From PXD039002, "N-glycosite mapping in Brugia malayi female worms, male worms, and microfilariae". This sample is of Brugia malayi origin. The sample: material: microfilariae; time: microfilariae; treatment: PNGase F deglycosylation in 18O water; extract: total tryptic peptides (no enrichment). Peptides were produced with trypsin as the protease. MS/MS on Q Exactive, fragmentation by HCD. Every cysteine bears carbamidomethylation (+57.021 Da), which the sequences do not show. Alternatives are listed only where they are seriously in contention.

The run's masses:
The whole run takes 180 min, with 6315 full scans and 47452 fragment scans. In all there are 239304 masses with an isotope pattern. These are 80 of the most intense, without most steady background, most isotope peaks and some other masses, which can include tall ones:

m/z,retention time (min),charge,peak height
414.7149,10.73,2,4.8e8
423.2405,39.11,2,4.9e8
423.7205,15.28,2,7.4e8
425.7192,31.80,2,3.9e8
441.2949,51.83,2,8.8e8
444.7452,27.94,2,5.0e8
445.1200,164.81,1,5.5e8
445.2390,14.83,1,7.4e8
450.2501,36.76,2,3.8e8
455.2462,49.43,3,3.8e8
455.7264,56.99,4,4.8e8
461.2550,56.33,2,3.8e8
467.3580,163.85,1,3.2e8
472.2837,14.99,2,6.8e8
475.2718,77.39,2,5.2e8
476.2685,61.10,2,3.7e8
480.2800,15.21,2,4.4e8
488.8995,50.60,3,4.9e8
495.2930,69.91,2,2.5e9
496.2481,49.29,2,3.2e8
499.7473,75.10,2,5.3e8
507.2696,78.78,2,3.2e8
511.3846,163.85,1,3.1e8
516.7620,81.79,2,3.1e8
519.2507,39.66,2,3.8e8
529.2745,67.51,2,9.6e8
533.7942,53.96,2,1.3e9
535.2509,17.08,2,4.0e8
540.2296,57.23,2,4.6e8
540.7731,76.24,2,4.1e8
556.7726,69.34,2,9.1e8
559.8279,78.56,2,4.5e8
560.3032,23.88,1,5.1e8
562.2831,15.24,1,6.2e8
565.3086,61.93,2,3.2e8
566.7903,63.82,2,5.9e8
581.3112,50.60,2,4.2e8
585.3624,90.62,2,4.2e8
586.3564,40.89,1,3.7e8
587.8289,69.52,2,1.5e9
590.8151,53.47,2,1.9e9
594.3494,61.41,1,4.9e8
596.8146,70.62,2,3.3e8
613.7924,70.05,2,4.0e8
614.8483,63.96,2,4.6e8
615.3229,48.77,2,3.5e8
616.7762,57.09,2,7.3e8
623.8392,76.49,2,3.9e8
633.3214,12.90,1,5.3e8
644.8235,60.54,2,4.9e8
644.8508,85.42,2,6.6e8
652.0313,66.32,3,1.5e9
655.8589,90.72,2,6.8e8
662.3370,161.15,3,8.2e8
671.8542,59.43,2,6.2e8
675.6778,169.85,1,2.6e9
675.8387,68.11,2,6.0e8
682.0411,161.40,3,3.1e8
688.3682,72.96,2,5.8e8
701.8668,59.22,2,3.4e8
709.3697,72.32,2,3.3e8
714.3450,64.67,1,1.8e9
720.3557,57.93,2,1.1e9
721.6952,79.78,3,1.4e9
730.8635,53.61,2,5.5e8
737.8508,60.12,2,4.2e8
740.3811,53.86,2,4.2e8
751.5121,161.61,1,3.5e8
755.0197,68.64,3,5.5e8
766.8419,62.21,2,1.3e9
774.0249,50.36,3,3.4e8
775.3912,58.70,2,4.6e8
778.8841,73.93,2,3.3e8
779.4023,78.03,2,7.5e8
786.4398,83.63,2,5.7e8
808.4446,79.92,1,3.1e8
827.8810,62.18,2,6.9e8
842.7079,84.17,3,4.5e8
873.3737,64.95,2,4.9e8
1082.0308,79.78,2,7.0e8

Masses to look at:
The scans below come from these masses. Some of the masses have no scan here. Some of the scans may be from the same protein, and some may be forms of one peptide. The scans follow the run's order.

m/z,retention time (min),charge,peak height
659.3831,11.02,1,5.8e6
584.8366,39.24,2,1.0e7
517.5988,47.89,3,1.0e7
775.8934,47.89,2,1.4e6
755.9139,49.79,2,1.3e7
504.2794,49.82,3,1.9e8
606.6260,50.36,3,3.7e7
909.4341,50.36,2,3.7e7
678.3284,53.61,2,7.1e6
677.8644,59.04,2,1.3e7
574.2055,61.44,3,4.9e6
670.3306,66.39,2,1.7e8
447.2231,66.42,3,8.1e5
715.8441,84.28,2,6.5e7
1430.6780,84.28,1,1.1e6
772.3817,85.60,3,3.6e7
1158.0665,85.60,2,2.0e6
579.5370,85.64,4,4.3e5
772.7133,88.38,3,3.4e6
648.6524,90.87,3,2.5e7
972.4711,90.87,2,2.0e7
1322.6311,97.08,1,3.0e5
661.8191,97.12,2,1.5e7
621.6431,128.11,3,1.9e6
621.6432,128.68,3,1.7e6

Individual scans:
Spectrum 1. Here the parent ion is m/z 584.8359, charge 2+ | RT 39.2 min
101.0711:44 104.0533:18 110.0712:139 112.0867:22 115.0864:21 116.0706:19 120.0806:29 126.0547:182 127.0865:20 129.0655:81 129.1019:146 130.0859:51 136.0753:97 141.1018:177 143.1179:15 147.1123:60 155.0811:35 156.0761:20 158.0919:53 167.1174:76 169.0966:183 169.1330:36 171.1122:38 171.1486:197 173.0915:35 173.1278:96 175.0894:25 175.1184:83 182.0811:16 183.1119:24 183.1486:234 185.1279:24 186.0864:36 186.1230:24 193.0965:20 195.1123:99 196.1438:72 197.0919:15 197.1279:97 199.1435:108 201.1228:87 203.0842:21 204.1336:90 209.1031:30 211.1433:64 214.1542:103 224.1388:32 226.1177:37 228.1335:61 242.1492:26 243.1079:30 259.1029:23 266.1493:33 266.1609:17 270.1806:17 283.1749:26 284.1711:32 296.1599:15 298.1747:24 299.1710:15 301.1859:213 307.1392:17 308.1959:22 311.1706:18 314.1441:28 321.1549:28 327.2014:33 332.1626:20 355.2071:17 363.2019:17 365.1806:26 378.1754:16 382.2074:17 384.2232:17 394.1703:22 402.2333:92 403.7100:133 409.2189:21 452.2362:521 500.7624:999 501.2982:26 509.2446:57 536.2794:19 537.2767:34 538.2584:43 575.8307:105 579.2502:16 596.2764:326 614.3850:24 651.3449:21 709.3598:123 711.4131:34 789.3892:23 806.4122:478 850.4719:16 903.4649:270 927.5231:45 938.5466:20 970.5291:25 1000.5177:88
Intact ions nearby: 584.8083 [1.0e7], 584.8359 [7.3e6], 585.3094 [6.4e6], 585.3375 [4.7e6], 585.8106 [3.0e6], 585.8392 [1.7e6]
Identified fragments: y(1) = 147.1123, y(2) = 204.1336, y(3) = 301.1859, y(4) = 402.2333, y(5) = 501.2982, y(6) = 614.3850, y(9) = 927.5231, b(2) = 242.1492, y(1)-H2O = 129.1019, y(1)-NH3 = 130.0859, y(2)-H2O = 186.1230, y(3)-H2O = 283.1749, y(4)-H2O = 384.2232, b(2)-H2O = 224.1388, b(3)-NH3 = 296.1599, b(4)-H2O = 409.2189, b(5)-H2O = 537.2767, b(5)-NH3 = 538.2584, b(6)-NH3 = 651.3449, b(8)-H2O = 850.4719, a(1) = 101.0711, a(2) = 214.1542, precursor-H2O++ = 575.8307
Rank 1: QIANQIVTPGK
How sure: 0.90
Protein: Fructose-bisphosphate aldolase (bma-aldo-1, A0A0H5S7G0)

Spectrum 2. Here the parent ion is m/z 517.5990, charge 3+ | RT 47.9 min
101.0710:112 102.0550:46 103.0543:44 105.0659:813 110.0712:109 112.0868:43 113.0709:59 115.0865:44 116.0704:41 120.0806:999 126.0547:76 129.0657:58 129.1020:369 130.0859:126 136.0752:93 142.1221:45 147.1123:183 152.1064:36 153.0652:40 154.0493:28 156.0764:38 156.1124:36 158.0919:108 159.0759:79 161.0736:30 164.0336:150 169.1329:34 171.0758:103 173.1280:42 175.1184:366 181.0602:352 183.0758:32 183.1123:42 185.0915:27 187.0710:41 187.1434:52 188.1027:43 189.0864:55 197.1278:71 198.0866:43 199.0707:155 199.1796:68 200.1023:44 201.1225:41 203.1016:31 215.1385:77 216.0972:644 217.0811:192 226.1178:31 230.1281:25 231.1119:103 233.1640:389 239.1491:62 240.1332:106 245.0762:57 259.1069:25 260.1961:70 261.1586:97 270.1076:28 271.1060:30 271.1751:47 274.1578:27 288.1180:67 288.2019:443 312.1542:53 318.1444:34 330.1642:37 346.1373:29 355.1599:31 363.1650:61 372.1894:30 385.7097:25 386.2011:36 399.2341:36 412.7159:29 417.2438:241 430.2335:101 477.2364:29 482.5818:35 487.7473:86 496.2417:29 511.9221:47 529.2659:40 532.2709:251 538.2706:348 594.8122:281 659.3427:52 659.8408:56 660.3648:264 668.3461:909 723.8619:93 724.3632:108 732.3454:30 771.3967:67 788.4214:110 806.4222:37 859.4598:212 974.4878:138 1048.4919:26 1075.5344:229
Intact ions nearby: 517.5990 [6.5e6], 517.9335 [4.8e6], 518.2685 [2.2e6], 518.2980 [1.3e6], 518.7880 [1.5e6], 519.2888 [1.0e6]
Identified fragments: y(1) = 175.1184, y(2) = 288.2019, y(3) = 417.2438, y(4) = 532.2709, y(5) = 660.3648, y(6) = 788.4214, y(7) = 859.4598, y(7)++ = 430.2335, y(8) = 974.4878, y(8)++ = 487.7473, y(9) = 1075.5344, y(9)++ = 538.2706, y(10)++ = 594.8122, y(11)++ = 668.3461, b(2) = 216.0972, b(3) = 363.1650, y(1)-NH3 = 158.0919, y(2)-NH3 = 271.1751, y(3)-H2O = 399.2341, y(6)-NH3 = 771.3967, y(6)-H2O++ = 385.7097, y(6)-NH3++ = 386.2011, y(9)-H2O++ = 529.2659, y(11)-H2O++ = 659.3427, y(12)-NH3++ = 723.8619, b(2)-H2O = 198.0866, b(2)-NH3 = 199.0707, b(3)-NH3 = 346.1373, a(2) = 188.1027, precursor-NH3+++ = 511.9221, internal-DA-CO = 159.0759, internal-DA = 187.0710, internal-LT-CO = 187.1434, internal-TD-CO = 189.0864, internal-LT-H2O = 197.1278, internal-AQ = 200.1023, internal-LT = 215.1385, internal-TD = 217.0811, internal-FL-CO = 233.1640, internal-DE = 245.0762, internal-FL = 261.1586, internal-TDA-H2O = 270.1076, internal-TDA = 288.1180, internal-LTD-H2O = 312.1542, internal-LTD = 330.1642, internal-QKD = 372.1894, internal-FLTD = 477.2364, Q immonium = 101.0710, E immonium = 102.0550, R-NH3 immonium = 112.0868, F immonium = 120.0806, y(11)-H2O++ 13C = 659.8408, y(12)-NH3++ 13C = 724.3632
Rank 1: SQFLTDAQKDELR
How sure: 0.99
Protein: Fructose-bisphosphate aldolase (bma-aldo-1, A0A0H5S7G0)

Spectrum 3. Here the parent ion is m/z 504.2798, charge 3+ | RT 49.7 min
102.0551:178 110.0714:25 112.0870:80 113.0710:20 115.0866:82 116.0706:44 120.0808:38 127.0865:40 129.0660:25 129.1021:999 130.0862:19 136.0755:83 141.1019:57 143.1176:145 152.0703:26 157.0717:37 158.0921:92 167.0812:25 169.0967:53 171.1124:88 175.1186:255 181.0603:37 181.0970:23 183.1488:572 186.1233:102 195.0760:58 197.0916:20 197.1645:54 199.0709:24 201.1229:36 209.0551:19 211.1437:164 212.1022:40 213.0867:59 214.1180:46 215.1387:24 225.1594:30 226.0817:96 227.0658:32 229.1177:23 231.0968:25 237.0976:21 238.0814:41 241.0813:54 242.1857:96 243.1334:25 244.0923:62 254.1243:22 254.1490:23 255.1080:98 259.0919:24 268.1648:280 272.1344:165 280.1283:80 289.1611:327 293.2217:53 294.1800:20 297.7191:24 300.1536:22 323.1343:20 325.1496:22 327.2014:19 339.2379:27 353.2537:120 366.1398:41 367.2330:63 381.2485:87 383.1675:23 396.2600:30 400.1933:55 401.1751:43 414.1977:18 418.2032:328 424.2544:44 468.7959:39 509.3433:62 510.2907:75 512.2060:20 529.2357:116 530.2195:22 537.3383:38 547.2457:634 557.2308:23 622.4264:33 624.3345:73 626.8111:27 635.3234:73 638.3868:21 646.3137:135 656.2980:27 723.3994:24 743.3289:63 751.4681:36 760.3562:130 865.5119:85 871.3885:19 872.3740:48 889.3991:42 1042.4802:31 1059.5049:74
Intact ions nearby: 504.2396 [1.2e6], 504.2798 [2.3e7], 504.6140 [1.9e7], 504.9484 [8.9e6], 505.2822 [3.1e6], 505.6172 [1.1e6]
Identified fragments: y(1) = 175.1186, y(2) = 289.1611, y(3) = 418.2032, y(4) = 547.2457, y(5) = 646.3137, y(6) = 760.3562, y(7) = 889.3991, y(9) = 1059.5049, y(11)++ = 635.3234, b(2) = 242.1857, b(3) = 339.2379, b(5) = 509.3433, b(6) = 622.4264, b(7) = 751.4681, b(8) = 865.5119, y(1)-NH3 = 158.0921, y(2)-NH3 = 272.1344, y(3)-H2O = 400.1933, y(3)-NH3 = 401.1751, y(4)-H2O = 529.2357, y(4)-NH3 = 530.2195, y(6)-NH3 = 743.3289, y(7)-H2O = 871.3885, y(7)-NH3 = 872.3740, y(9)-NH3 = 1042.4802, y(11)-NH3++ = 626.8111, b(2)-NH3 = 225.1594, b(7)-H2O++ = 367.2330, b(8)-H2O++ = 424.2544, internal-PIG = 268.1648, internal-GLE = 300.1536, internal-PIGL = 381.2485, internal-KPIG = 396.2600, internal-GLEN = 414.1977, internal-PIGLE = 510.2907, internal-PIGLEN = 624.3345, E immonium = 102.0551, R-NH3 immonium = 112.0870
Rank 1: LKPIGLENVEENR
How sure: 0.98
Protein: Fructose-bisphosphate aldolase (bma-aldo-1, A0A0H5S7G0)

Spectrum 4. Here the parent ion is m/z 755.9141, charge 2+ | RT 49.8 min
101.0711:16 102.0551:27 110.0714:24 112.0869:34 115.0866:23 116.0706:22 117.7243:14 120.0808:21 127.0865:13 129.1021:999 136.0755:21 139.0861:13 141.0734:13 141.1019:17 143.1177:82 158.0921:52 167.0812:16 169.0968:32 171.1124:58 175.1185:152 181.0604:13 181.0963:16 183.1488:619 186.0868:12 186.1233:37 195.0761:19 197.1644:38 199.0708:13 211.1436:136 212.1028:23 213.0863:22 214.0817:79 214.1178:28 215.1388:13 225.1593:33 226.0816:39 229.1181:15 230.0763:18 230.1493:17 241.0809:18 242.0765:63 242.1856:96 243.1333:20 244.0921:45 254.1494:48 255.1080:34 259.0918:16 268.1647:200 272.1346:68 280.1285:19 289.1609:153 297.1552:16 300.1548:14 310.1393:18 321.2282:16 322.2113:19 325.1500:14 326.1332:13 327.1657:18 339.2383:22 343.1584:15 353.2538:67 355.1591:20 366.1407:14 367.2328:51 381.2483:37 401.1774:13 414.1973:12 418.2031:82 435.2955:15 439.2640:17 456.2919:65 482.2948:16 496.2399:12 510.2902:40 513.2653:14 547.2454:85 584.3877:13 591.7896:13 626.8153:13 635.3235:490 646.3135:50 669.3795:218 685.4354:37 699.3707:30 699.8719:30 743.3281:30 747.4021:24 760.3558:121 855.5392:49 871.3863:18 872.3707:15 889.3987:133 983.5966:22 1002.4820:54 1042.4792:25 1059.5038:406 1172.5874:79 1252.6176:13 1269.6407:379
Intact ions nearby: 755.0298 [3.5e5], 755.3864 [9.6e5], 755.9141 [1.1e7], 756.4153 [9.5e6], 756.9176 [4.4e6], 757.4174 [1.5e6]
Same neutral mass as scan 3, at another charge and at about the same time. Shared peaks include that scan's y(2), y(3), y(4), y(5), y(6), y(7), y(9) and y(11)++.
Identified fragments: y(1) = 175.1185, y(2) = 289.1609, y(3) = 418.2031, y(4) = 547.2454, y(5) = 646.3135, y(6) = 760.3558, y(7) = 889.3987, y(8) = 1002.4820, y(9) = 1059.5038, y(10) = 1172.5874, y(11) = 1269.6407, y(11)++ = 635.3235, y(12)++ = 699.3707, b(2) = 242.1856, b(3) = 339.2383, y(1)-NH3 = 158.0921, y(2)-NH3 = 272.1346, y(3)-NH3 = 401.1774, y(6)-NH3 = 743.3281, y(7)-H2O = 871.3863, y(7)-NH3 = 872.3707, y(9)-NH3 = 1042.4792, y(11)-NH3 = 1252.6176, y(11)-NH3++ = 626.8153, b(2)-NH3 = 225.1593, b(3)-H2O = 321.2282, b(3)-NH3 = 322.2113, b(4)-NH3 = 435.2955, b(7)-H2O++ = 367.2328, precursor-NH3++ = 747.4021, internal-IG-CO = 143.1177, internal-IG = 171.1124, internal-PI-CO = 183.1488, internal-NV-CO = 186.1233, internal-PI = 211.1436, internal-NV = 214.1178, internal-LE-CO = 215.1388, internal-EN-H2O = 226.0816, internal-VE = 229.1181, internal-EE-H2O = 241.0809, internal-LE = 243.1333, internal-EN = 244.0921, internal-EE = 259.0918, internal-PIG = 268.1647, internal-GLE = 300.1548, internal-ENV-H2O = 325.1500, internal-ENV = 343.1584, internal-PIGL = 381.2483, internal-GLEN = 414.1973, internal-PIGLE = 510.2902, E immonium = 102.0551, R-NH3 immonium = 112.0869, y(12)++ 13C = 699.8719
Rank 1: LKPIGLENVEENR
How sure: 0.99
Protein: Fructose-bisphosphate aldolase (bma-aldo-1, A0A0H5S7G0)

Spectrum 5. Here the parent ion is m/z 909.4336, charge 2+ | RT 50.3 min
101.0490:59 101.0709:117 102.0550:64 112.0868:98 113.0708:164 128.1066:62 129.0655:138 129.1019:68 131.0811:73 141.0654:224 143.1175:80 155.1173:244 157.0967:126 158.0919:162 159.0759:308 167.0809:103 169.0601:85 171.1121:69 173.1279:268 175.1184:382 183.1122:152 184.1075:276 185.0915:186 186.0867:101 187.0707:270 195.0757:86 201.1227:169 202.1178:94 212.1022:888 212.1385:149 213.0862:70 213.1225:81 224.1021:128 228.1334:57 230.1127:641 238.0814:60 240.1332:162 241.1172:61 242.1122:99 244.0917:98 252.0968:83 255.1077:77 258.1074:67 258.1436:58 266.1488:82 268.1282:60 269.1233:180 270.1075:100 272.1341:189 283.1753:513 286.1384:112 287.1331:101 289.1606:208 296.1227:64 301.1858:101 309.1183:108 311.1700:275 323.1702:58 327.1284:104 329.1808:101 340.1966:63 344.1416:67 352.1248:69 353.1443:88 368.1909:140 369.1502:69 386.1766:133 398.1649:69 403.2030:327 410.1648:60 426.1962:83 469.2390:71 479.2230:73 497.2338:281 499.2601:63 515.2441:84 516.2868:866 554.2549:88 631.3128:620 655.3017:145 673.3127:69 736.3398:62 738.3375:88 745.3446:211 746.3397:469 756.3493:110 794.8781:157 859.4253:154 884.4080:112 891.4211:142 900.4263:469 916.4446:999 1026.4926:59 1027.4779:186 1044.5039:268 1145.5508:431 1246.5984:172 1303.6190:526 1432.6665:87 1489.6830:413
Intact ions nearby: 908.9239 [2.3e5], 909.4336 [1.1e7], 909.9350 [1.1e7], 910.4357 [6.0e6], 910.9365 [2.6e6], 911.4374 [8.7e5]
Identified fragments: y(1) = 175.1184, y(2) = 289.1606, y(3) = 403.2030, y(4) = 516.2868, y(5) = 631.3128, y(6) = 746.3397, y(7) = 859.4253, y(8) = 916.4446, y(9) = 1044.5039, y(10) = 1145.5508, y(11) = 1246.5984, y(12) = 1303.6190, y(13) = 1432.6665, y(14) = 1489.6830, y(14)++ = 745.3446, y(15)++ = 794.8781, b(2) = 129.0655, b(3) = 230.1127, b(4) = 329.1808, b(6) = 515.2441, b(8) = 673.3127, y(1)-NH3 = 158.0919, y(2)-NH3 = 272.1341, y(3)-NH3 = 386.1766, y(4)-NH3 = 499.2601, y(9)-H2O = 1026.4926, y(9)-NH3 = 1027.4779, y(14)-H2O++ = 736.3398, b(3)-H2O = 212.1022, b(4)-H2O = 311.1700, b(5)-H2O = 368.1909, b(6)-H2O = 497.2338, b(7)-H2O = 554.2549, b(8)-H2O = 655.3017, b(9)-H2O = 756.3493, b(10)-H2O = 884.4080, a(2) = 101.0709, a(3) = 202.1178, a(4) = 301.1858, precursor-H2O++ = 900.4263, internal-VG-CO = 129.1019, internal-GT-CO = 131.0811, internal-GT-H2O = 141.0654, internal-GL-CO = 143.1175, internal-VG = 157.0967, internal-GT = 159.0759, internal-GE-H2O = 169.0601, internal-GL = 171.1121, internal-TV-CO = 173.1279, internal-TV-H2O = 183.1122, internal-QG = 186.0867, internal-GE = 187.0707, internal-TV = 201.1227, internal-LN = 228.1334, internal-GTV-H2O = 240.1332, internal-GEG = 244.0917, internal-GTV = 258.1436, internal-VGE-H2O = 268.1282, internal-TQG-H2O = 269.1233, internal-VGE = 286.1384, internal-TQG = 287.1331, internal-LDD = 344.1416, E immonium = 102.0550, R-NH3 immonium = 112.0868
Rank 1: AGTVGEGTTQGLDDLNNR
How sure: 0.99
Protein: Fructose-bisphosphate aldolase (bma-aldo-1, A0A0H5S7G0)

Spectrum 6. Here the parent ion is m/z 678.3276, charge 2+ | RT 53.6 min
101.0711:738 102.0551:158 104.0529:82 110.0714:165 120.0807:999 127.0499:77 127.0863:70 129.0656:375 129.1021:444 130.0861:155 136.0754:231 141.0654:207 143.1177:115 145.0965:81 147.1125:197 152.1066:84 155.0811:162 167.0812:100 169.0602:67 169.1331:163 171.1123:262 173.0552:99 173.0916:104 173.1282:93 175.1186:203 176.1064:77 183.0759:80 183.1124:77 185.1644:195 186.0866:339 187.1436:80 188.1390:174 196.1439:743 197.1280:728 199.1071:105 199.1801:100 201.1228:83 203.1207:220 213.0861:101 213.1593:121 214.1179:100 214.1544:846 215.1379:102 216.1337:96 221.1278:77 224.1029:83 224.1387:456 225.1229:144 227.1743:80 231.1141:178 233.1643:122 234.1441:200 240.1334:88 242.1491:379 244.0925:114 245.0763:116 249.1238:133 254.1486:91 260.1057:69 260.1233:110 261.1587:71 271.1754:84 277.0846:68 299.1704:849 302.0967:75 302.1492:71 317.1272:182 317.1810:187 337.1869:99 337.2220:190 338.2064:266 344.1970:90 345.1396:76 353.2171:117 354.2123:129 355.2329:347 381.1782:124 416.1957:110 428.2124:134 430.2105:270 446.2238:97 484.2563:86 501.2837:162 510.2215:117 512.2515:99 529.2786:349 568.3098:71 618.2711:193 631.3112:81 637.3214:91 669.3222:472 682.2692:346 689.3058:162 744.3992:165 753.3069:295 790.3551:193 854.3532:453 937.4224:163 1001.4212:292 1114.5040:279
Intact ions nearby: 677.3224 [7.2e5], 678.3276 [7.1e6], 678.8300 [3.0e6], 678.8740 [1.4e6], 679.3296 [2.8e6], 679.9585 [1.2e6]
Identified fragments: y(1) = 147.1125, y(2) = 234.1441, y(3) = 381.1782, y(4) = 510.2215, y(6) = 682.2692, y(7) = 753.3069, y(8) = 854.3532, y(9) = 1001.4212, y(10) = 1114.5040, b(2) = 242.1491, b(3) = 355.2329, y(1)-H2O = 129.1021, y(1)-NH3 = 130.0861, y(2)-H2O = 216.1337, y(3)-CH4SO = 317.1810, y(4)-CH4SO = 446.2238, y(6)-CH4SO = 618.2711, y(7)-CH4SO = 689.3058, y(8)-CH4SO = 790.3551, y(9)-CH4SO = 937.4224, b(2)-H2O = 224.1387, b(2)-NH3 = 225.1229, b(3)-H2O = 337.2220, b(3)-NH3 = 338.2064, a(1) = 101.0711, a(2) = 214.1544, precursor-H2O++ = 669.3222, internal-AGD = 244.0925, internal-GDE = 302.0967, internal-TAGD = 345.1396, E immonium = 102.0551, M immonium = 104.0529, F immonium = 120.0807
Rank 1: QLLFTAGDEM[Oxidation]SK
How sure: 0.99
Protein: Fructose-bisphosphate aldolase (bma-aldo-1, A0A0H5S7G0)

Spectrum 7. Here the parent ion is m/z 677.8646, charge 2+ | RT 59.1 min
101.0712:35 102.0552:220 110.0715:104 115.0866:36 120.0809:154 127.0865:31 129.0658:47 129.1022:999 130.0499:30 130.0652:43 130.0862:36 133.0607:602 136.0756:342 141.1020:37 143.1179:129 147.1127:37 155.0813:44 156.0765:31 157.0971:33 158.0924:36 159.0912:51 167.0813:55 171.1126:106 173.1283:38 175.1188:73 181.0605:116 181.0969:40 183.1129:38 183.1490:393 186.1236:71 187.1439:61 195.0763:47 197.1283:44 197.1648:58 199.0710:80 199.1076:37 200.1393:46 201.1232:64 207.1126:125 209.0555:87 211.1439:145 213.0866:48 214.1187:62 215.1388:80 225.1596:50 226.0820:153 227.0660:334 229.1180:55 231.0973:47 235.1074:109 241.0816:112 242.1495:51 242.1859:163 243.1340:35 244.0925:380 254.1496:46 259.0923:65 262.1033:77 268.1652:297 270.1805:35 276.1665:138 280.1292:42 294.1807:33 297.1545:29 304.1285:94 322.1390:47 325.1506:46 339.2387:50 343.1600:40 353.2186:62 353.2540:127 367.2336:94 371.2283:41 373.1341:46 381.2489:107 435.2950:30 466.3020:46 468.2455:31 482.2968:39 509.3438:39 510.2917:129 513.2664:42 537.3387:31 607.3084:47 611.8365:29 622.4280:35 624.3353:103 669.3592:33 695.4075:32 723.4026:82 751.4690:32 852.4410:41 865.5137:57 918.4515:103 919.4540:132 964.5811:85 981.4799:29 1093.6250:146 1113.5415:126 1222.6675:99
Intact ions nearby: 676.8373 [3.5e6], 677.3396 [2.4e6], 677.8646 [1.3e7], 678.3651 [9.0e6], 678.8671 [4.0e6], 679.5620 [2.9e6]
Relative to scan 4, this peptide measures about 156.10 Da lighter. Shared peaks include scan 4's b(2) and b(3). Moved by the same mass: that scan's y(2) to 133.0607 (y(1) here), y(3) to 262.1033 (y(2) here), y(11) to 1113.5415 (y(10) here).
Identified fragments: y(1) = 133.0607, y(2) = 262.1033, y(10) = 1113.5415, b(2) = 242.1859, b(3) = 339.2387, b(5) = 509.3438, b(6) = 622.4280, b(7) = 751.4690, b(8) = 865.5137, b(9) = 964.5811, b(10) = 1093.6250, b(11) = 1222.6675, b(11)++ = 611.8365, y(2)-H2O = 244.0925, y(3)-H2O = 373.1341, b(2)-NH3 = 225.1596, b(4)-NH3 = 435.2950, b(7)-H2O++ = 367.2336, internal-PIG = 268.1652, internal-ENV-H2O = 325.1506, internal-ENV = 343.1600, internal-PIGL = 381.2489, internal-PIGLE = 510.2917, internal-PIGLEN = 624.3353, E immonium = 102.0552
Rank 1: LKPIGLENVEEN
How sure: 0.99
Protein: Fructose-bisphosphate aldolase (bma-aldo-1, A0A0H5S7G0)

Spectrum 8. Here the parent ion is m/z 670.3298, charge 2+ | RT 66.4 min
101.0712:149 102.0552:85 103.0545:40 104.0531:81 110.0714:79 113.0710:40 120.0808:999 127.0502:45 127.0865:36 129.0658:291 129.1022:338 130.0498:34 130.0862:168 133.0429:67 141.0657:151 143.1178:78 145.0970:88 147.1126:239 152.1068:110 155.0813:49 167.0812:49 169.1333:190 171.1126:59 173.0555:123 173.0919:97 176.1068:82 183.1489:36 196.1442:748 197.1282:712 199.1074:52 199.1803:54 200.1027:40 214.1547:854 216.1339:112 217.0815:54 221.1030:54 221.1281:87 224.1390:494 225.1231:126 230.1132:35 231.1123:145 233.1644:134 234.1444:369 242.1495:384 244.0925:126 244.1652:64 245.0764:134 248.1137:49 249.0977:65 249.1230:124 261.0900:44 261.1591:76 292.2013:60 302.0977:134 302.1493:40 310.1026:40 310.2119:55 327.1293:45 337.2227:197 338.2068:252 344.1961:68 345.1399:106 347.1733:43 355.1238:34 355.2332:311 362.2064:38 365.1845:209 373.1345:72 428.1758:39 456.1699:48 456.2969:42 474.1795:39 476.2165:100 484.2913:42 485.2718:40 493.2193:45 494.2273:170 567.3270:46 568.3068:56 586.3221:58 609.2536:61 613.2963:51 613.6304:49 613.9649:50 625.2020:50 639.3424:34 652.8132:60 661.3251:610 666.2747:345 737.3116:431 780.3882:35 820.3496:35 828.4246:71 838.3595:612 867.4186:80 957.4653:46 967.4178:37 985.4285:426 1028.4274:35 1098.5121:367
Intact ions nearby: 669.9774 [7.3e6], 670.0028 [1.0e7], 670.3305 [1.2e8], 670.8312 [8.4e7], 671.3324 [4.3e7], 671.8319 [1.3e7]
Compared with scan 6, this peptide measures about 16.00 Da lighter. Shared peaks include scan 6's b(2), b(3), y(1) and y(2). Shifted by that mass: scan 6's y(3) to 365.1845, y(4) to 494.2273, y(6) to 666.2747, y(7) to 737.3116, y(8) to 838.3595.
Identified fragments: y(1) = 147.1126, y(2) = 234.1444, y(3) = 365.1845, y(4) = 494.2273, y(5) = 609.2536, y(6) = 666.2747, y(7) = 737.3116, y(8) = 838.3595, y(9) = 985.4285, y(9)++ = 493.2193, y(10) = 1098.5121, b(2) = 242.1495, b(3) = 355.2332, y(1)-H2O = 129.1022, y(1)-NH3 = 130.0862, y(2)-H2O = 216.1339, y(3)-H2O = 347.1733, y(4)-H2O = 476.2165, y(8)-H2O = 820.3496, y(9)-H2O = 967.4178, b(2)-H2O = 224.1390, b(2)-NH3 = 225.1231, b(3)-H2O = 337.2227, b(3)-NH3 = 338.2068, b(4)-H2O = 484.2913, b(4)-NH3 = 485.2718, b(5)-NH3 = 586.3221, b(8)-H2O = 828.4246, b(9)-H2O = 957.4653, a(1) = 101.0712, a(2) = 214.1547, precursor-H2O++ = 661.3251, internal-AG = 129.0658, internal-TA-CO = 145.0970, internal-TA-H2O = 155.0813, internal-GD = 173.0555, internal-TA = 173.0919, internal-DE-CO = 217.0815, internal-FT-CO = 221.1281, internal-TAG = 230.1132, internal-FT-H2O = 231.1123, internal-LF-CO = 233.1644, internal-AGD = 244.0925, internal-DE = 245.0764, internal-FT = 249.1230, internal-EM = 261.0900, internal-LF = 261.1591, internal-GDE = 302.0977, internal-LFT-H2O = 344.1961, internal-TAGD = 345.1399, internal-LFT = 362.2064, internal-AGDE = 373.1345, E immonium = 102.0552, M immonium = 104.0531, F immonium = 120.0808
Rank 1: QLLFTAGDEMSK
How sure: 0.99
Protein: Fructose-bisphosphate aldolase (bma-aldo-1, A0A0H5S7G0)

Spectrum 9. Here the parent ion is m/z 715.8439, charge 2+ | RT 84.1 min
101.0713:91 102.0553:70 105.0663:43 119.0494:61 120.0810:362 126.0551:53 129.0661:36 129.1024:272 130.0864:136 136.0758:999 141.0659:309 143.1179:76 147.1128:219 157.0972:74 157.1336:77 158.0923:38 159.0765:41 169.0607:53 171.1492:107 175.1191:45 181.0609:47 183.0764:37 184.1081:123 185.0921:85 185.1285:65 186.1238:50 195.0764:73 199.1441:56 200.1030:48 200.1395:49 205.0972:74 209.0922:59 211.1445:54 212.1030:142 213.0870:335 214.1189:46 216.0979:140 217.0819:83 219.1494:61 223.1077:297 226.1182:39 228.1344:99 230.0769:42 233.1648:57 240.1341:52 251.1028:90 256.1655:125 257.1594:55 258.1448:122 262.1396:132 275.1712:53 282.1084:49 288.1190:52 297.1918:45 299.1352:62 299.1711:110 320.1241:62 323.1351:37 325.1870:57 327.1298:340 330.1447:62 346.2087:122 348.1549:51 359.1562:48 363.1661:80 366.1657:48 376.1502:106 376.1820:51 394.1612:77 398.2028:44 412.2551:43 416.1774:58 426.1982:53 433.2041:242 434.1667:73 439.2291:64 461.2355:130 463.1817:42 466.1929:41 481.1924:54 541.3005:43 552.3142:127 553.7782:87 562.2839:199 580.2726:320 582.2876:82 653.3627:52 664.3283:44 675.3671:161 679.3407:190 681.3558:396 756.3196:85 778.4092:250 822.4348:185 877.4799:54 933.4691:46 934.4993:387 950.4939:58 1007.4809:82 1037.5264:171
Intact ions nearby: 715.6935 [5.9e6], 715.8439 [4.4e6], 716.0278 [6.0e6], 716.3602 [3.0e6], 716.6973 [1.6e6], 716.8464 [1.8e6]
Identified fragments: y(1) = 147.1128, y(2) = 275.1712, y(3) = 346.2087, y(4) = 461.2355, y(5) = 562.2839, y(6) = 675.3671, y(7) = 822.4348, y(8) = 950.4939, y(9) = 1037.5264, b(3) = 394.1612, b(4) = 481.1924, b(6) = 756.3196, y(1)-H2O = 129.1024, y(1)-NH3 = 130.0864, y(2)-H2O = 257.1594, y(2)-NH3 = 258.1448, y(8)-NH3 = 933.4691, b(2)-H2O = 213.0870, b(3)-H2O = 376.1502, b(4)-H2O = 463.1817, a(3) = 366.1657, internal-TDA = 288.1190, internal-SQF = 363.1661, internal-TDAQ = 416.1774, internal-SYSQ = 466.1929, Q immonium = 101.0713, F immonium = 120.0810, Y immonium = 136.0758
Rank 1: [Acetyl]-TSYSQFLTDAQK
How sure: 0.99
Protein: Fructose-bisphosphate aldolase (bma-aldo-1, A0A0H5S7G0)

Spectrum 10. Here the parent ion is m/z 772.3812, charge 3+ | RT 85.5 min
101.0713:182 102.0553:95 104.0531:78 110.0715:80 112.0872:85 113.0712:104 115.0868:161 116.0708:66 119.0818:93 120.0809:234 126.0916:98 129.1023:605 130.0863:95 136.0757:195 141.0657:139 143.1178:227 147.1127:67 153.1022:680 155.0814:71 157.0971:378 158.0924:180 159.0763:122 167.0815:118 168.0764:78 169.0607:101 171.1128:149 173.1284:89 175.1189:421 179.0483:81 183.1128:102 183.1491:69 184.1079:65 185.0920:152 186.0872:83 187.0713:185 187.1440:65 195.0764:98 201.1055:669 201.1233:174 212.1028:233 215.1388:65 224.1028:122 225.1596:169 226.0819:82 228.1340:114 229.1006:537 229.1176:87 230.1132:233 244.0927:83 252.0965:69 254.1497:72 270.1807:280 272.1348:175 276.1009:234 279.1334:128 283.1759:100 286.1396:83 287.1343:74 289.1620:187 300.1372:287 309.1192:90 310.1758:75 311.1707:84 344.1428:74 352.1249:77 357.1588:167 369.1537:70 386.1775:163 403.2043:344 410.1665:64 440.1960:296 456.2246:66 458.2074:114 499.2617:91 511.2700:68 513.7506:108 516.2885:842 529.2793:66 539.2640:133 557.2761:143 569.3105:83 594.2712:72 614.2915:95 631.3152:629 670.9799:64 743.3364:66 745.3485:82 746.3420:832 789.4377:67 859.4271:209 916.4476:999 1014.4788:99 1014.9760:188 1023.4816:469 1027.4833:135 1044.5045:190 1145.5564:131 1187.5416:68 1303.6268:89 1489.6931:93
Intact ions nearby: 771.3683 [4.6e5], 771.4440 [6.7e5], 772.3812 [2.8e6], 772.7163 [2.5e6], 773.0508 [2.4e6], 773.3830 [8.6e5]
Compared with scan 5, the neutral mass is about 497.27 Da heavier. The peaks in common include scan 5's y(6), y(7), y(8), y(9), y(10), y(12), y(14) and y(14)++.
Identified fragments: y(1) = 175.1189, y(2) = 289.1620, y(3) = 403.2043, y(4) = 516.2885, y(5) = 631.3152, y(6) = 746.3420, y(7) = 859.4271, y(8) = 916.4476, y(9) = 1044.5045, y(10) = 1145.5564, y(12) = 1303.6268, y(14) = 1489.6931, y(14)++ = 745.3485, y(20)++ = 1023.4816, b(2) = 157.0971, b(3) = 270.1807, b(6) = 569.3105, y(1)-NH3 = 158.0924, y(2)-NH3 = 272.1348, y(3)-NH3 = 386.1775, y(4)-NH3 = 499.2617, y(5)-NH3 = 614.2915, y(9)-NH3 = 1027.4833, y(9)-H2O++ = 513.7506, y(20)-H2O++ = 1014.4788, y(20)-NH3++ = 1014.9760, a(2) = 129.1023, internal-GT-H2O = 141.0657, internal-GL-CO = 143.1178, internal-GT = 159.0763, internal-GE-H2O = 169.0607, internal-GL = 171.1128, internal-TV-CO = 173.1284, internal-TV-H2O = 183.1128, internal-QG = 186.0872, internal-GE = 187.0713, internal-PM-CO = 201.1055, internal-TV = 201.1233, internal-TQ-H2O = 212.1028, internal-GEG-H2O = 226.0819, internal-LN = 228.1340, internal-PM = 229.1006, internal-LD = 229.1176, internal-TQ = 230.1132, internal-GEG = 244.0927, internal-VGE = 286.1396, internal-TQG = 287.1343, internal-PMA = 300.1372, internal-LDD = 344.1428, internal-PMAG = 357.1588, internal-PMAGT = 458.2074, internal-PMAGTV = 557.2761, Q immonium = 101.0713, E immonium = 102.0553, M immonium = 104.0531, R-NH3 immonium = 112.0872
Rank 1: GVIPMAGTVGEGTTQGLDDLNNR
How sure: 0.99
Protein: Fructose-bisphosphate aldolase (bma-aldo-1, A0A0H5S7G0)

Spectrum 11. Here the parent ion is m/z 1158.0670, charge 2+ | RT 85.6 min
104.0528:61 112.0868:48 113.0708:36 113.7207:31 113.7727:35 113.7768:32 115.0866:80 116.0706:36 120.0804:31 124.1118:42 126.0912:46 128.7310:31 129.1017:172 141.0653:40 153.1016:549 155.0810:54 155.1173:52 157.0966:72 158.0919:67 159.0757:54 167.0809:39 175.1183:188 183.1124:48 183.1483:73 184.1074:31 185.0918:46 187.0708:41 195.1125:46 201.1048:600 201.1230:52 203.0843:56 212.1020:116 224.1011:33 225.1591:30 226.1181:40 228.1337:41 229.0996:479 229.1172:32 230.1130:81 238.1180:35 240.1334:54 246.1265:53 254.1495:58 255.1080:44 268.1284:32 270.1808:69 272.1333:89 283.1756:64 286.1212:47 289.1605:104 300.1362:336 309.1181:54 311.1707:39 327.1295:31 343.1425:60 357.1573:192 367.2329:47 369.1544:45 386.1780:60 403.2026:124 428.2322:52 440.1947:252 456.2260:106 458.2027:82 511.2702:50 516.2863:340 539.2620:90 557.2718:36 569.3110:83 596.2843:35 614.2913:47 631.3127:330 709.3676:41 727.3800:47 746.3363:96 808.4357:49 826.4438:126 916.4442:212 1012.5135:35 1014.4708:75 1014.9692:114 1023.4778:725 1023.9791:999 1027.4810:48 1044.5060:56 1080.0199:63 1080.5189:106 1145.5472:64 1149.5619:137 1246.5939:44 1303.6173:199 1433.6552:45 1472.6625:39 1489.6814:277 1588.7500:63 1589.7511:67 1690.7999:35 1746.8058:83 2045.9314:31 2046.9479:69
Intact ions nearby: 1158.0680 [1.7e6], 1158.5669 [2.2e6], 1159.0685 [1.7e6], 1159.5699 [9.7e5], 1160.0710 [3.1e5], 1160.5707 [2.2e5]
The same neutral mass as scan 10, in a different charge state and at about the same time. Recurring here: that scan's y(5), y(6), y(8), y(9), y(10), y(12), y(14) and y(20)++.
Identified fragments: y(1) = 175.1183, y(2) = 289.1605, y(3) = 403.2026, y(4) = 516.2863, y(5) = 631.3127, y(6) = 746.3363, y(8) = 916.4442, y(9) = 1044.5060, y(10) = 1145.5472, y(11) = 1246.5939, y(12) = 1303.6173, y(14) = 1489.6814, y(15) = 1588.7500, y(17) = 1746.8058, y(20) = 2045.9314, y(20)++ = 1023.4778, y(21)++ = 1080.0199, b(2) = 157.0966, b(3) = 270.1808, b(4) = 367.2329, b(6) = 569.3110, b(8) = 727.3800, b(9) = 826.4438, b(11) = 1012.5135, y(1)-NH3 = 158.0919, y(2)-NH3 = 272.1333, y(3)-NH3 = 386.1780, y(5)-NH3 = 614.2913, y(9)-NH3 = 1027.4810, y(14)-NH3 = 1472.6625, y(20)-H2O++ = 1014.4708, y(20)-NH3++ = 1014.9692, b(8)-H2O = 709.3676, b(9)-H2O = 808.4357, a(2) = 129.1017, internal-GT-H2O = 141.0653, internal-GT = 159.0757, internal-TV-H2O = 183.1124, internal-GE = 187.0708, internal-PM-CO = 201.1048, internal-TV = 201.1230, internal-MA = 203.0843, internal-TQ-H2O = 212.1020, internal-LN = 228.1337, internal-PM = 229.0996, internal-LD = 229.1172, internal-TQ = 230.1130, internal-PMA = 300.1362, internal-PMAG = 357.1573, internal-PMAGT = 458.2027, internal-PMAGTV = 557.2718, M immonium = 104.0528, R-NH3 immonium = 112.0868, y(20)++ 13C = 1023.9791, y(21)++ 13C = 1080.5189, y(15) 13C = 1589.7511, y(20) 13C = 2046.9479
Rank 1: GVIPMAGTVGEGTTQGLDDLNNR
How sure: 0.99
Protein: Fructose-bisphosphate aldolase (bma-aldo-1, A0A0H5S7G0)

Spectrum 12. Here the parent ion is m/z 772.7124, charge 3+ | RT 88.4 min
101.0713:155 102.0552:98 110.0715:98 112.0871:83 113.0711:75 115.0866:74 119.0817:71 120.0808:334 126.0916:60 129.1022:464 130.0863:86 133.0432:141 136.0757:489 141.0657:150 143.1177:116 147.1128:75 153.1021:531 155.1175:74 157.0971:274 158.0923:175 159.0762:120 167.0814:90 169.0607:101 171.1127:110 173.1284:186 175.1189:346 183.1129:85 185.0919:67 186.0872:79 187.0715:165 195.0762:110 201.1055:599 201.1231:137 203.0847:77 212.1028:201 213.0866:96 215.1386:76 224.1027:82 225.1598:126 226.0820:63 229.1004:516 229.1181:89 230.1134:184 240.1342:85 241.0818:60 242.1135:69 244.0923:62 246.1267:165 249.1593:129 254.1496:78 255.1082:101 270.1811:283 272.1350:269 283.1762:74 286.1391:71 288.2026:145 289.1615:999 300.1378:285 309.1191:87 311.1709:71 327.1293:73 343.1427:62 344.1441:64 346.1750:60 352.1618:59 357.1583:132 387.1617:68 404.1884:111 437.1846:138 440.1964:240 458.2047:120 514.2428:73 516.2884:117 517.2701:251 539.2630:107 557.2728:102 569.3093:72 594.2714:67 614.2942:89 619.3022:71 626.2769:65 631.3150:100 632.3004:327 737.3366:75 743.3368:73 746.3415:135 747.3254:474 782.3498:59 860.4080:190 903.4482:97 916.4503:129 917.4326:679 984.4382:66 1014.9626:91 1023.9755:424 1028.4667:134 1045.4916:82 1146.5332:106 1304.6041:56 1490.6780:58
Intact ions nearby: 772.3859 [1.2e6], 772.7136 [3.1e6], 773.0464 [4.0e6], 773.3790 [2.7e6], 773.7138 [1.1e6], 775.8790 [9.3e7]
Against scan 10, the neutral mass is about 0.99 Da heavier. The peaks in common include that scan's b(2), b(3), b(6), y(1) and y(2). Shifted by that mass: that scan's y(3) to 404.1884, y(4) to 517.2701, y(5) to 632.3004, y(6) to 747.3254, y(7) to 860.4080.
Identified fragments: y(1) = 175.1189, y(2) = 289.1615, y(3) = 404.1884, y(4) = 517.2701, y(5) = 632.3004, y(6) = 747.3254, y(7) = 860.4080, y(8) = 917.4326, y(9) = 1045.4916, y(10) = 1146.5332, y(12) = 1304.6041, y(14) = 1490.6780, y(20)++ = 1023.9755, b(2) = 157.0971, b(3) = 270.1811, b(6) = 569.3093, y(1)-NH3 = 158.0923, y(2)-NH3 = 272.1350, y(3)-NH3 = 387.1617, y(5)-H2O = 614.2942, y(9)-NH3 = 1028.4667, y(9)-H2O++ = 514.2428, y(20)-H2O++ = 1014.9626, a(2) = 129.1022, internal-AGT-H2O = 212.1028, internal-GEG-H2O = 226.0820, internal-AGT = 230.1134, internal-GEG = 244.0923, internal-VGE = 286.1391, internal-PMA = 300.1378, internal-LDD = 344.1441, internal-PMAG = 357.1583, internal-PMAGT = 458.2047, internal-PMAGTV = 557.2728, Q immonium = 101.0713, E immonium = 102.0552, R-NH3 immonium = 112.0871
Rank 1: GVIPMAGTVGEGTTQGLDDLN[Deamidated]NR
How sure: 0.98
Protein: Fructose-bisphosphate aldolase (bma-aldo-1, A0A0H5S7G0)

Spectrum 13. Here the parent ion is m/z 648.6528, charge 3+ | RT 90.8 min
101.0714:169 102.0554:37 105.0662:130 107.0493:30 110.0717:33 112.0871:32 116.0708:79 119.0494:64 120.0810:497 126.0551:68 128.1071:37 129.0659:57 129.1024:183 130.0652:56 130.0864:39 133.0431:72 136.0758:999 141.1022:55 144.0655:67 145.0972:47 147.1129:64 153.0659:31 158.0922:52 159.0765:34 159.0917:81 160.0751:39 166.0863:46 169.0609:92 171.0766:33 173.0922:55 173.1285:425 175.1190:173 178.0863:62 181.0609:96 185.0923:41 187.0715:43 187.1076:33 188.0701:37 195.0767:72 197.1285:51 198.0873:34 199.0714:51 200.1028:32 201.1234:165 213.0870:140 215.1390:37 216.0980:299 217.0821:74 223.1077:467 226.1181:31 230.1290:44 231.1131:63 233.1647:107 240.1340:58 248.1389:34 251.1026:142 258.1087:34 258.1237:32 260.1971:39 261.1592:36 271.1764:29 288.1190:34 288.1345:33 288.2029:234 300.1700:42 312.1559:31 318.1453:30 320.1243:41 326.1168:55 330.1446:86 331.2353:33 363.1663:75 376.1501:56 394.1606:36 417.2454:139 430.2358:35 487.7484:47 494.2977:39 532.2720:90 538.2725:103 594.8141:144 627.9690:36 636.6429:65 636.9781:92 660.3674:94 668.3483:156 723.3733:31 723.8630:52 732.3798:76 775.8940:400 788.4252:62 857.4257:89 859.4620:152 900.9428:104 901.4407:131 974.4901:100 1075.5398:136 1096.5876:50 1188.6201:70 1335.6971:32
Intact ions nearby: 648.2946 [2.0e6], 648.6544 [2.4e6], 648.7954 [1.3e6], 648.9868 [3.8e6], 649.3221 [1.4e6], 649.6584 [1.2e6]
Compared with scan 9, the neutral mass is about 513.26 Da heavier. Recurring here: scan 9's b(3). Moved by the same mass: that scan's y(1) to 660.3674 (y(5) here), y(2) to 788.4252 (y(6) here), y(3) to 859.4620 (y(7) here), y(4) to 974.4901 (y(8) here), y(5) to 1075.5398 (y(9) here).
Identified fragments: y(1) = 175.1190, y(2) = 288.2029, y(3) = 417.2454, y(4) = 532.2720, y(5) = 660.3674, y(6) = 788.4252, y(7) = 859.4620, y(7)++ = 430.2358, y(8) = 974.4901, y(8)++ = 487.7484, y(9) = 1075.5398, y(9)++ = 538.2725, y(10) = 1188.6201, y(10)++ = 594.8141, y(11) = 1335.6971, y(11)++ = 668.3483, y(12)++ = 732.3798, y(13)++ = 775.8940, y(14)++ = 857.4257, y(15)++ = 900.9428, b(1) = 144.0655, b(3) = 394.1606, y(1)-NH3 = 158.0922, y(2)-NH3 = 271.1764, y(4)-NH3++ = 258.1237, y(12)-H2O++ = 723.3733, y(12)-NH3++ = 723.8630, b(2)-H2O = 213.0870, b(3)-H2O = 376.1501, a(1) = 116.0708, internal-DA-CO = 159.0765, internal-DA = 187.0715, internal-LT-H2O = 197.1285, internal-SQ-H2O = 198.0873, internal-TD-H2O = 199.0714, internal-AQ = 200.1028, internal-LT = 215.1390, internal-SQ = 216.0980, internal-TD = 217.0821, internal-SY-CO = 223.1077, internal-FL-CO = 233.1647, internal-SY = 251.1026, internal-FL = 261.1592, internal-TDA = 288.1190, internal-SQF = 363.1663, Q immonium = 101.0714, E immonium = 102.0554, R-NH3 immonium = 112.0871, F immonium = 120.0810, Y immonium = 136.0758, y(15)++ 13C = 901.4407
Rank 1: [Acetyl]-TSYSQFLTDAQKDELR
How sure: 0.99
Protein: Fructose-bisphosphate aldolase (bma-aldo-1, A0A0H5S7G0)

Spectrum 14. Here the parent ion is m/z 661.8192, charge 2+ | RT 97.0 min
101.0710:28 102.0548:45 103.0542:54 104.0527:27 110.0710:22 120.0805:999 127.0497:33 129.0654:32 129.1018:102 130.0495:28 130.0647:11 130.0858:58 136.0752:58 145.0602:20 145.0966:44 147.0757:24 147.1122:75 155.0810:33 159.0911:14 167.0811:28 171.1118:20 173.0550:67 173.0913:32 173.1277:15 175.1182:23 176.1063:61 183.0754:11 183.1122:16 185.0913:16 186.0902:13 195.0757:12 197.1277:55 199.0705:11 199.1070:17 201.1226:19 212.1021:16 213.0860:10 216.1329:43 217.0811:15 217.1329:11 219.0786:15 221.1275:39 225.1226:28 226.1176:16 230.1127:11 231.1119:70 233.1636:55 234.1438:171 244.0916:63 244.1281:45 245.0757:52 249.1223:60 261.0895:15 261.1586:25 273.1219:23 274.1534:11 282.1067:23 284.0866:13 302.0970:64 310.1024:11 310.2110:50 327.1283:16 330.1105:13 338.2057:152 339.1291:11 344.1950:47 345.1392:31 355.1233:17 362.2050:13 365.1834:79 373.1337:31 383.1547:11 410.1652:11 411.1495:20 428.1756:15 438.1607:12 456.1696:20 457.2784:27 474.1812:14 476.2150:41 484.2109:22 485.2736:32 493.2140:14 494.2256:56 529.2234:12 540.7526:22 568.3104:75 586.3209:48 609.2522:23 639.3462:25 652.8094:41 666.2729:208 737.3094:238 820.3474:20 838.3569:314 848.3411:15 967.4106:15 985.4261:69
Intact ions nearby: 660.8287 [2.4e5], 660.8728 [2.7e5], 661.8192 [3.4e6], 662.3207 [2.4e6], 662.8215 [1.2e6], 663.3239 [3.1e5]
Relative to scan 8, the neutral mass is about 17.02 Da lighter. Shared peaks include that scan's y(3), y(4), y(5), y(6), y(7), y(8), y(9) and y(9)++. Shifted by that mass: scan 8's b(2) to 225.1226, b(3) to 338.2057.
Identified fragments: y(1) = 147.1122, y(2) = 234.1438, y(3) = 365.1834, y(4) = 494.2256, y(5) = 609.2522, y(6) = 666.2729, y(7) = 737.3094, y(8) = 838.3569, y(9) = 985.4261, y(9)++ = 493.2140, b(2) = 225.1226, b(3) = 338.2057, b(4) = 485.2736, b(5) = 586.3209, y(1)-H2O = 129.1018, y(1)-NH3 = 130.0858, y(2)-H2O = 216.1329, y(4)-H2O = 476.2150, y(8)-H2O = 820.3474, y(9)-H2O = 967.4106, y(9)-H2O++ = 484.2109, y(10)-H2O++ = 540.7526, b(5)-H2O = 568.3104, b(6)-H2O = 639.3462, a(2) = 197.1277, a(3) = 310.2110, a(4) = 457.2784, precursor-H2O++ = 652.8094, internal-AG = 129.0654, internal-GD-CO = 145.0602, internal-TA-CO = 145.0966, internal-TA-H2O = 155.0810, internal-GD = 173.0550, internal-TA = 173.0913, internal-TAG-H2O = 212.1021, internal-DE-CO = 217.0811, internal-MS = 219.0786, internal-FT-CO = 221.1275, internal-TAG = 230.1127, internal-FT-H2O = 231.1119, internal-LF-CO = 233.1636, internal-AGD = 244.0916, internal-DE = 245.0757, internal-FT = 249.1223, internal-EM = 261.0895, internal-LF = 261.1586, internal-GDE-H2O = 284.0866, internal-GDE = 302.0970, internal-LFT-H2O = 344.1950, internal-TAGD = 345.1392, internal-LFT = 362.2050, internal-AGDE = 373.1337, Q immonium = 101.0710, E immonium = 102.0548, M immonium = 104.0527, F immonium = 120.0805
Rank 1: [Gln->pyro-Glu]-QLLFTAGDEMSK
How sure: 0.99
Protein: Fructose-bisphosphate aldolase (bma-aldo-1, A0A0H5S7G0)

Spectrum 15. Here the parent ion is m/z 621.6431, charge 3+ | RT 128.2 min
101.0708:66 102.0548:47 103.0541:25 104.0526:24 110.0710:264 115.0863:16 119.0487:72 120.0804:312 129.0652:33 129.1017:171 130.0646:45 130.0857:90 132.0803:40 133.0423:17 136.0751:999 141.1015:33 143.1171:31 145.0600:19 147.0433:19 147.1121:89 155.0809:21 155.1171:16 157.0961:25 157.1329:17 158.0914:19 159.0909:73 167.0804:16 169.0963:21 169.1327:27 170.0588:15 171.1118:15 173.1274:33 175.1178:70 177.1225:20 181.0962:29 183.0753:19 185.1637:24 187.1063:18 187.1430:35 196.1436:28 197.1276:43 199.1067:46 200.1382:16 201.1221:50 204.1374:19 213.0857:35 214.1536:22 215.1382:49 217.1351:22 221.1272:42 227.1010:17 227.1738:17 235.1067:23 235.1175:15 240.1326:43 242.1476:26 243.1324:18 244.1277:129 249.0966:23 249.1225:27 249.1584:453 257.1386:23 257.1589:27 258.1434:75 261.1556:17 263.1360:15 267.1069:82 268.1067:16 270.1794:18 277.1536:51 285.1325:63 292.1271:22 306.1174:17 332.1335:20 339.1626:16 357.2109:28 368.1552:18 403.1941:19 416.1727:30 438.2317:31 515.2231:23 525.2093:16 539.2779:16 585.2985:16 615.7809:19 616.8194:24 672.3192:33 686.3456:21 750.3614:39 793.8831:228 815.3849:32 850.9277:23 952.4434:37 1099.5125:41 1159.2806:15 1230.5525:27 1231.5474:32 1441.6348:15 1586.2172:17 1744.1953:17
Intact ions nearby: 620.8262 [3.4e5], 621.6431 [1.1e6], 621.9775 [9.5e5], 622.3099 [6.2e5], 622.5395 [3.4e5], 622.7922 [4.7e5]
Identified fragments: y(1) = 147.1121, y(3) = 438.2317, y(4) = 585.2985, y(5) = 686.3456, y(6) = 815.3849, y(7) = 952.4434, y(8) = 1099.5125, y(9) = 1230.5525, y(9)++ = 615.7809, y(10)++ = 672.3192, y(12)++ = 750.3614, y(13)++ = 793.8831, b(2) = 277.1536, y(1)-H2O = 129.1017, y(1)-NH3 = 130.0857, y(2)-H2O = 257.1589, y(2)-NH3 = 258.1434, b(4)-H2O = 403.1941, a(2) = 249.1584, internal-SG = 145.0600, internal-GV = 157.0961, internal-IS-CO = 173.1274, internal-IS = 201.1221, internal-TF-CO = 221.1272, internal-SGV = 244.1277, internal-HE-H2O = 249.0966, internal-TF = 249.1225, internal-FH-CO = 257.1386, internal-HE = 267.1069, internal-GVI = 270.1794, internal-FH = 285.1325, internal-YQ = 292.1271, internal-ISGV = 357.2109, internal-HET = 368.1552, internal-MFH = 416.1727, internal-FHET = 515.2231, Q immonium = 101.0708, E immonium = 102.0548, M immonium = 104.0526, H immonium = 110.0710, F immonium = 120.0804, Y immonium = 136.0751, y(9) 13C = 1231.5474
Rank 1: YISGVIMFHETFYQK
How sure: 0.99
Protein: Fructose-bisphosphate aldolase (bma-aldo-1, A0A0H5S7G0)

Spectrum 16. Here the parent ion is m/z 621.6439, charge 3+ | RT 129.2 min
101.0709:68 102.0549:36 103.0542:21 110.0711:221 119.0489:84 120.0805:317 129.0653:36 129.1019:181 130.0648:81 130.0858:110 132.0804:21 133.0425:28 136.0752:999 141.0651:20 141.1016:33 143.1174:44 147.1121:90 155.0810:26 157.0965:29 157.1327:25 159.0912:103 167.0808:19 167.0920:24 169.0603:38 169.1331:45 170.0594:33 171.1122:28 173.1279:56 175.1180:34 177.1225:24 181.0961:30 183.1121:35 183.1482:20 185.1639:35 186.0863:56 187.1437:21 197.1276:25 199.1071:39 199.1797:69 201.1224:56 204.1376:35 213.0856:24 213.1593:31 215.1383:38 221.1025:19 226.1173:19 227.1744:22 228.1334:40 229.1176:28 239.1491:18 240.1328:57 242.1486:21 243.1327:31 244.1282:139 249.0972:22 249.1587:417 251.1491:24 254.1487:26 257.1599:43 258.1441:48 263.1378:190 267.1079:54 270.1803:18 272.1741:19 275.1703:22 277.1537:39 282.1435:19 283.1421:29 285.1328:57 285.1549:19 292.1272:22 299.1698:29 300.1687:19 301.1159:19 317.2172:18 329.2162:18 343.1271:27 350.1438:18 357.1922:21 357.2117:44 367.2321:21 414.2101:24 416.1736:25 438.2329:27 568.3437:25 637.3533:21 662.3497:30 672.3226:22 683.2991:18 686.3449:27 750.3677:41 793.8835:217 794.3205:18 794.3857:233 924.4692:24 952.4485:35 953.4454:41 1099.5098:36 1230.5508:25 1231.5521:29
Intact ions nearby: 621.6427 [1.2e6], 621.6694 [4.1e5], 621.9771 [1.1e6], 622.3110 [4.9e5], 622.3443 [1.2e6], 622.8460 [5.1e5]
The same precursor as scan 15. Shared peaks include scan 15's y(3), y(5), y(7), y(8), y(9), y(10)++, y(12)++ and y(13)++.
Identified fragments: y(1) = 147.1121, y(2) = 275.1703, y(3) = 438.2329, y(5) = 686.3449, y(7) = 952.4485, y(8) = 1099.5098, y(9) = 1230.5508, y(10)++ = 672.3226, y(12)++ = 750.3677, y(13)++ = 793.8835, b(2) = 277.1537, y(1)-H2O = 129.1019, y(1)-NH3 = 130.0858, y(2)-H2O = 257.1599, y(2)-NH3 = 258.1441, a(2) = 249.1587, internal-GV = 157.0965, internal-IS-CO = 173.1279, internal-IS-H2O = 183.1121, internal-VI-CO = 185.1639, internal-IS = 201.1224, internal-VI = 213.1593, internal-SGV-H2O = 226.1173, internal-SGV = 244.1282, internal-HE-H2O = 249.0972, internal-HE = 267.1079, internal-GVI = 270.1803, internal-FH = 285.1328, internal-YQ = 292.1272, internal-ISGV = 357.2117, internal-MFH = 416.1736, Q immonium = 101.0709, E immonium = 102.0549, H immonium = 110.0711, F immonium = 120.0805, Y immonium = 136.0752, y(13)++ 13C = 794.3857, y(7) 13C = 953.4454, y(9) 13C = 1231.5521
Rank 1: YISGVIMFHETFYQK
How sure: 0.99
Protein: Fructose-bisphosphate aldolase (bma-aldo-1, A0A0H5S7G0)

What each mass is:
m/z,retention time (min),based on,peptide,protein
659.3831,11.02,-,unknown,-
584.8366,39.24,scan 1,QIANQIVTPGK,bma-aldo-1
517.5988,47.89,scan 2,SQFLTDAQKDELR,bma-aldo-1
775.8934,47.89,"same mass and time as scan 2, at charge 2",SQFLTDAQKDELR,bma-aldo-1
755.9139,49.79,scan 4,LKPIGLENVEENR,bma-aldo-1
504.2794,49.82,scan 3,LKPIGLENVEENR,bma-aldo-1
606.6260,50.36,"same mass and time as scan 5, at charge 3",AGTVGEGTTQGLDDLNNR,bma-aldo-1
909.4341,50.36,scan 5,AGTVGEGTTQGLDDLNNR,bma-aldo-1
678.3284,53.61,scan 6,QLLFTAGDEM[Oxidation]SK,bma-aldo-1
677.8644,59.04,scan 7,LKPIGLENVEEN,bma-aldo-1
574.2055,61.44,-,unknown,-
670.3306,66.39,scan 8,QLLFTAGDEMSK,bma-aldo-1
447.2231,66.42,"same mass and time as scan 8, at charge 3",QLLFTAGDEMSK,bma-aldo-1
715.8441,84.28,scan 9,[Acetyl]-TSYSQFLTDAQK,bma-aldo-1
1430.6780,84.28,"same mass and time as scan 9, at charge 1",[Acetyl]-TSYSQFLTDAQK,bma-aldo-1
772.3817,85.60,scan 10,GVIPMAGTVGEGTTQGLDDLNNR,bma-aldo-1
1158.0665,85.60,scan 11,GVIPMAGTVGEGTTQGLDDLNNR,bma-aldo-1
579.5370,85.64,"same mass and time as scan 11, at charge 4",GVIPMAGTVGEGTTQGLDDLNNR,bma-aldo-1
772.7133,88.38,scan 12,GVIPMAGTVGEGTTQGLDDLN[Deamidated]NR,bma-aldo-1
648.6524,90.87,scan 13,[Acetyl]-TSYSQFLTDAQKDELR,bma-aldo-1
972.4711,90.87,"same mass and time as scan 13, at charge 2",[Acetyl]-TSYSQFLTDAQKDELR,bma-aldo-1
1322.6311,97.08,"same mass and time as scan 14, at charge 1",[Gln->pyro-Glu]-QLLFTAGDEMSK,bma-aldo-1
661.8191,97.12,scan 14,[Gln->pyro-Glu]-QLLFTAGDEMSK,bma-aldo-1
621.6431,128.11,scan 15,YISGVIMFHETFYQK,bma-aldo-1
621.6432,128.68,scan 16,YISGVIMFHETFYQK,bma-aldo-1

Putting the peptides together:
- Scans 1, 2, 3, 4, 5, 6, 7, 8, 9, 10, 11, 12, 13, 14, 15 and 16: 10 peptides of Fructose-bisphosphate aldolase (bma-aldo-1, A0A0H5S7G0). These scans cover residues 2-28, 44-56, 61-87 and 112-134 of its 363 residues.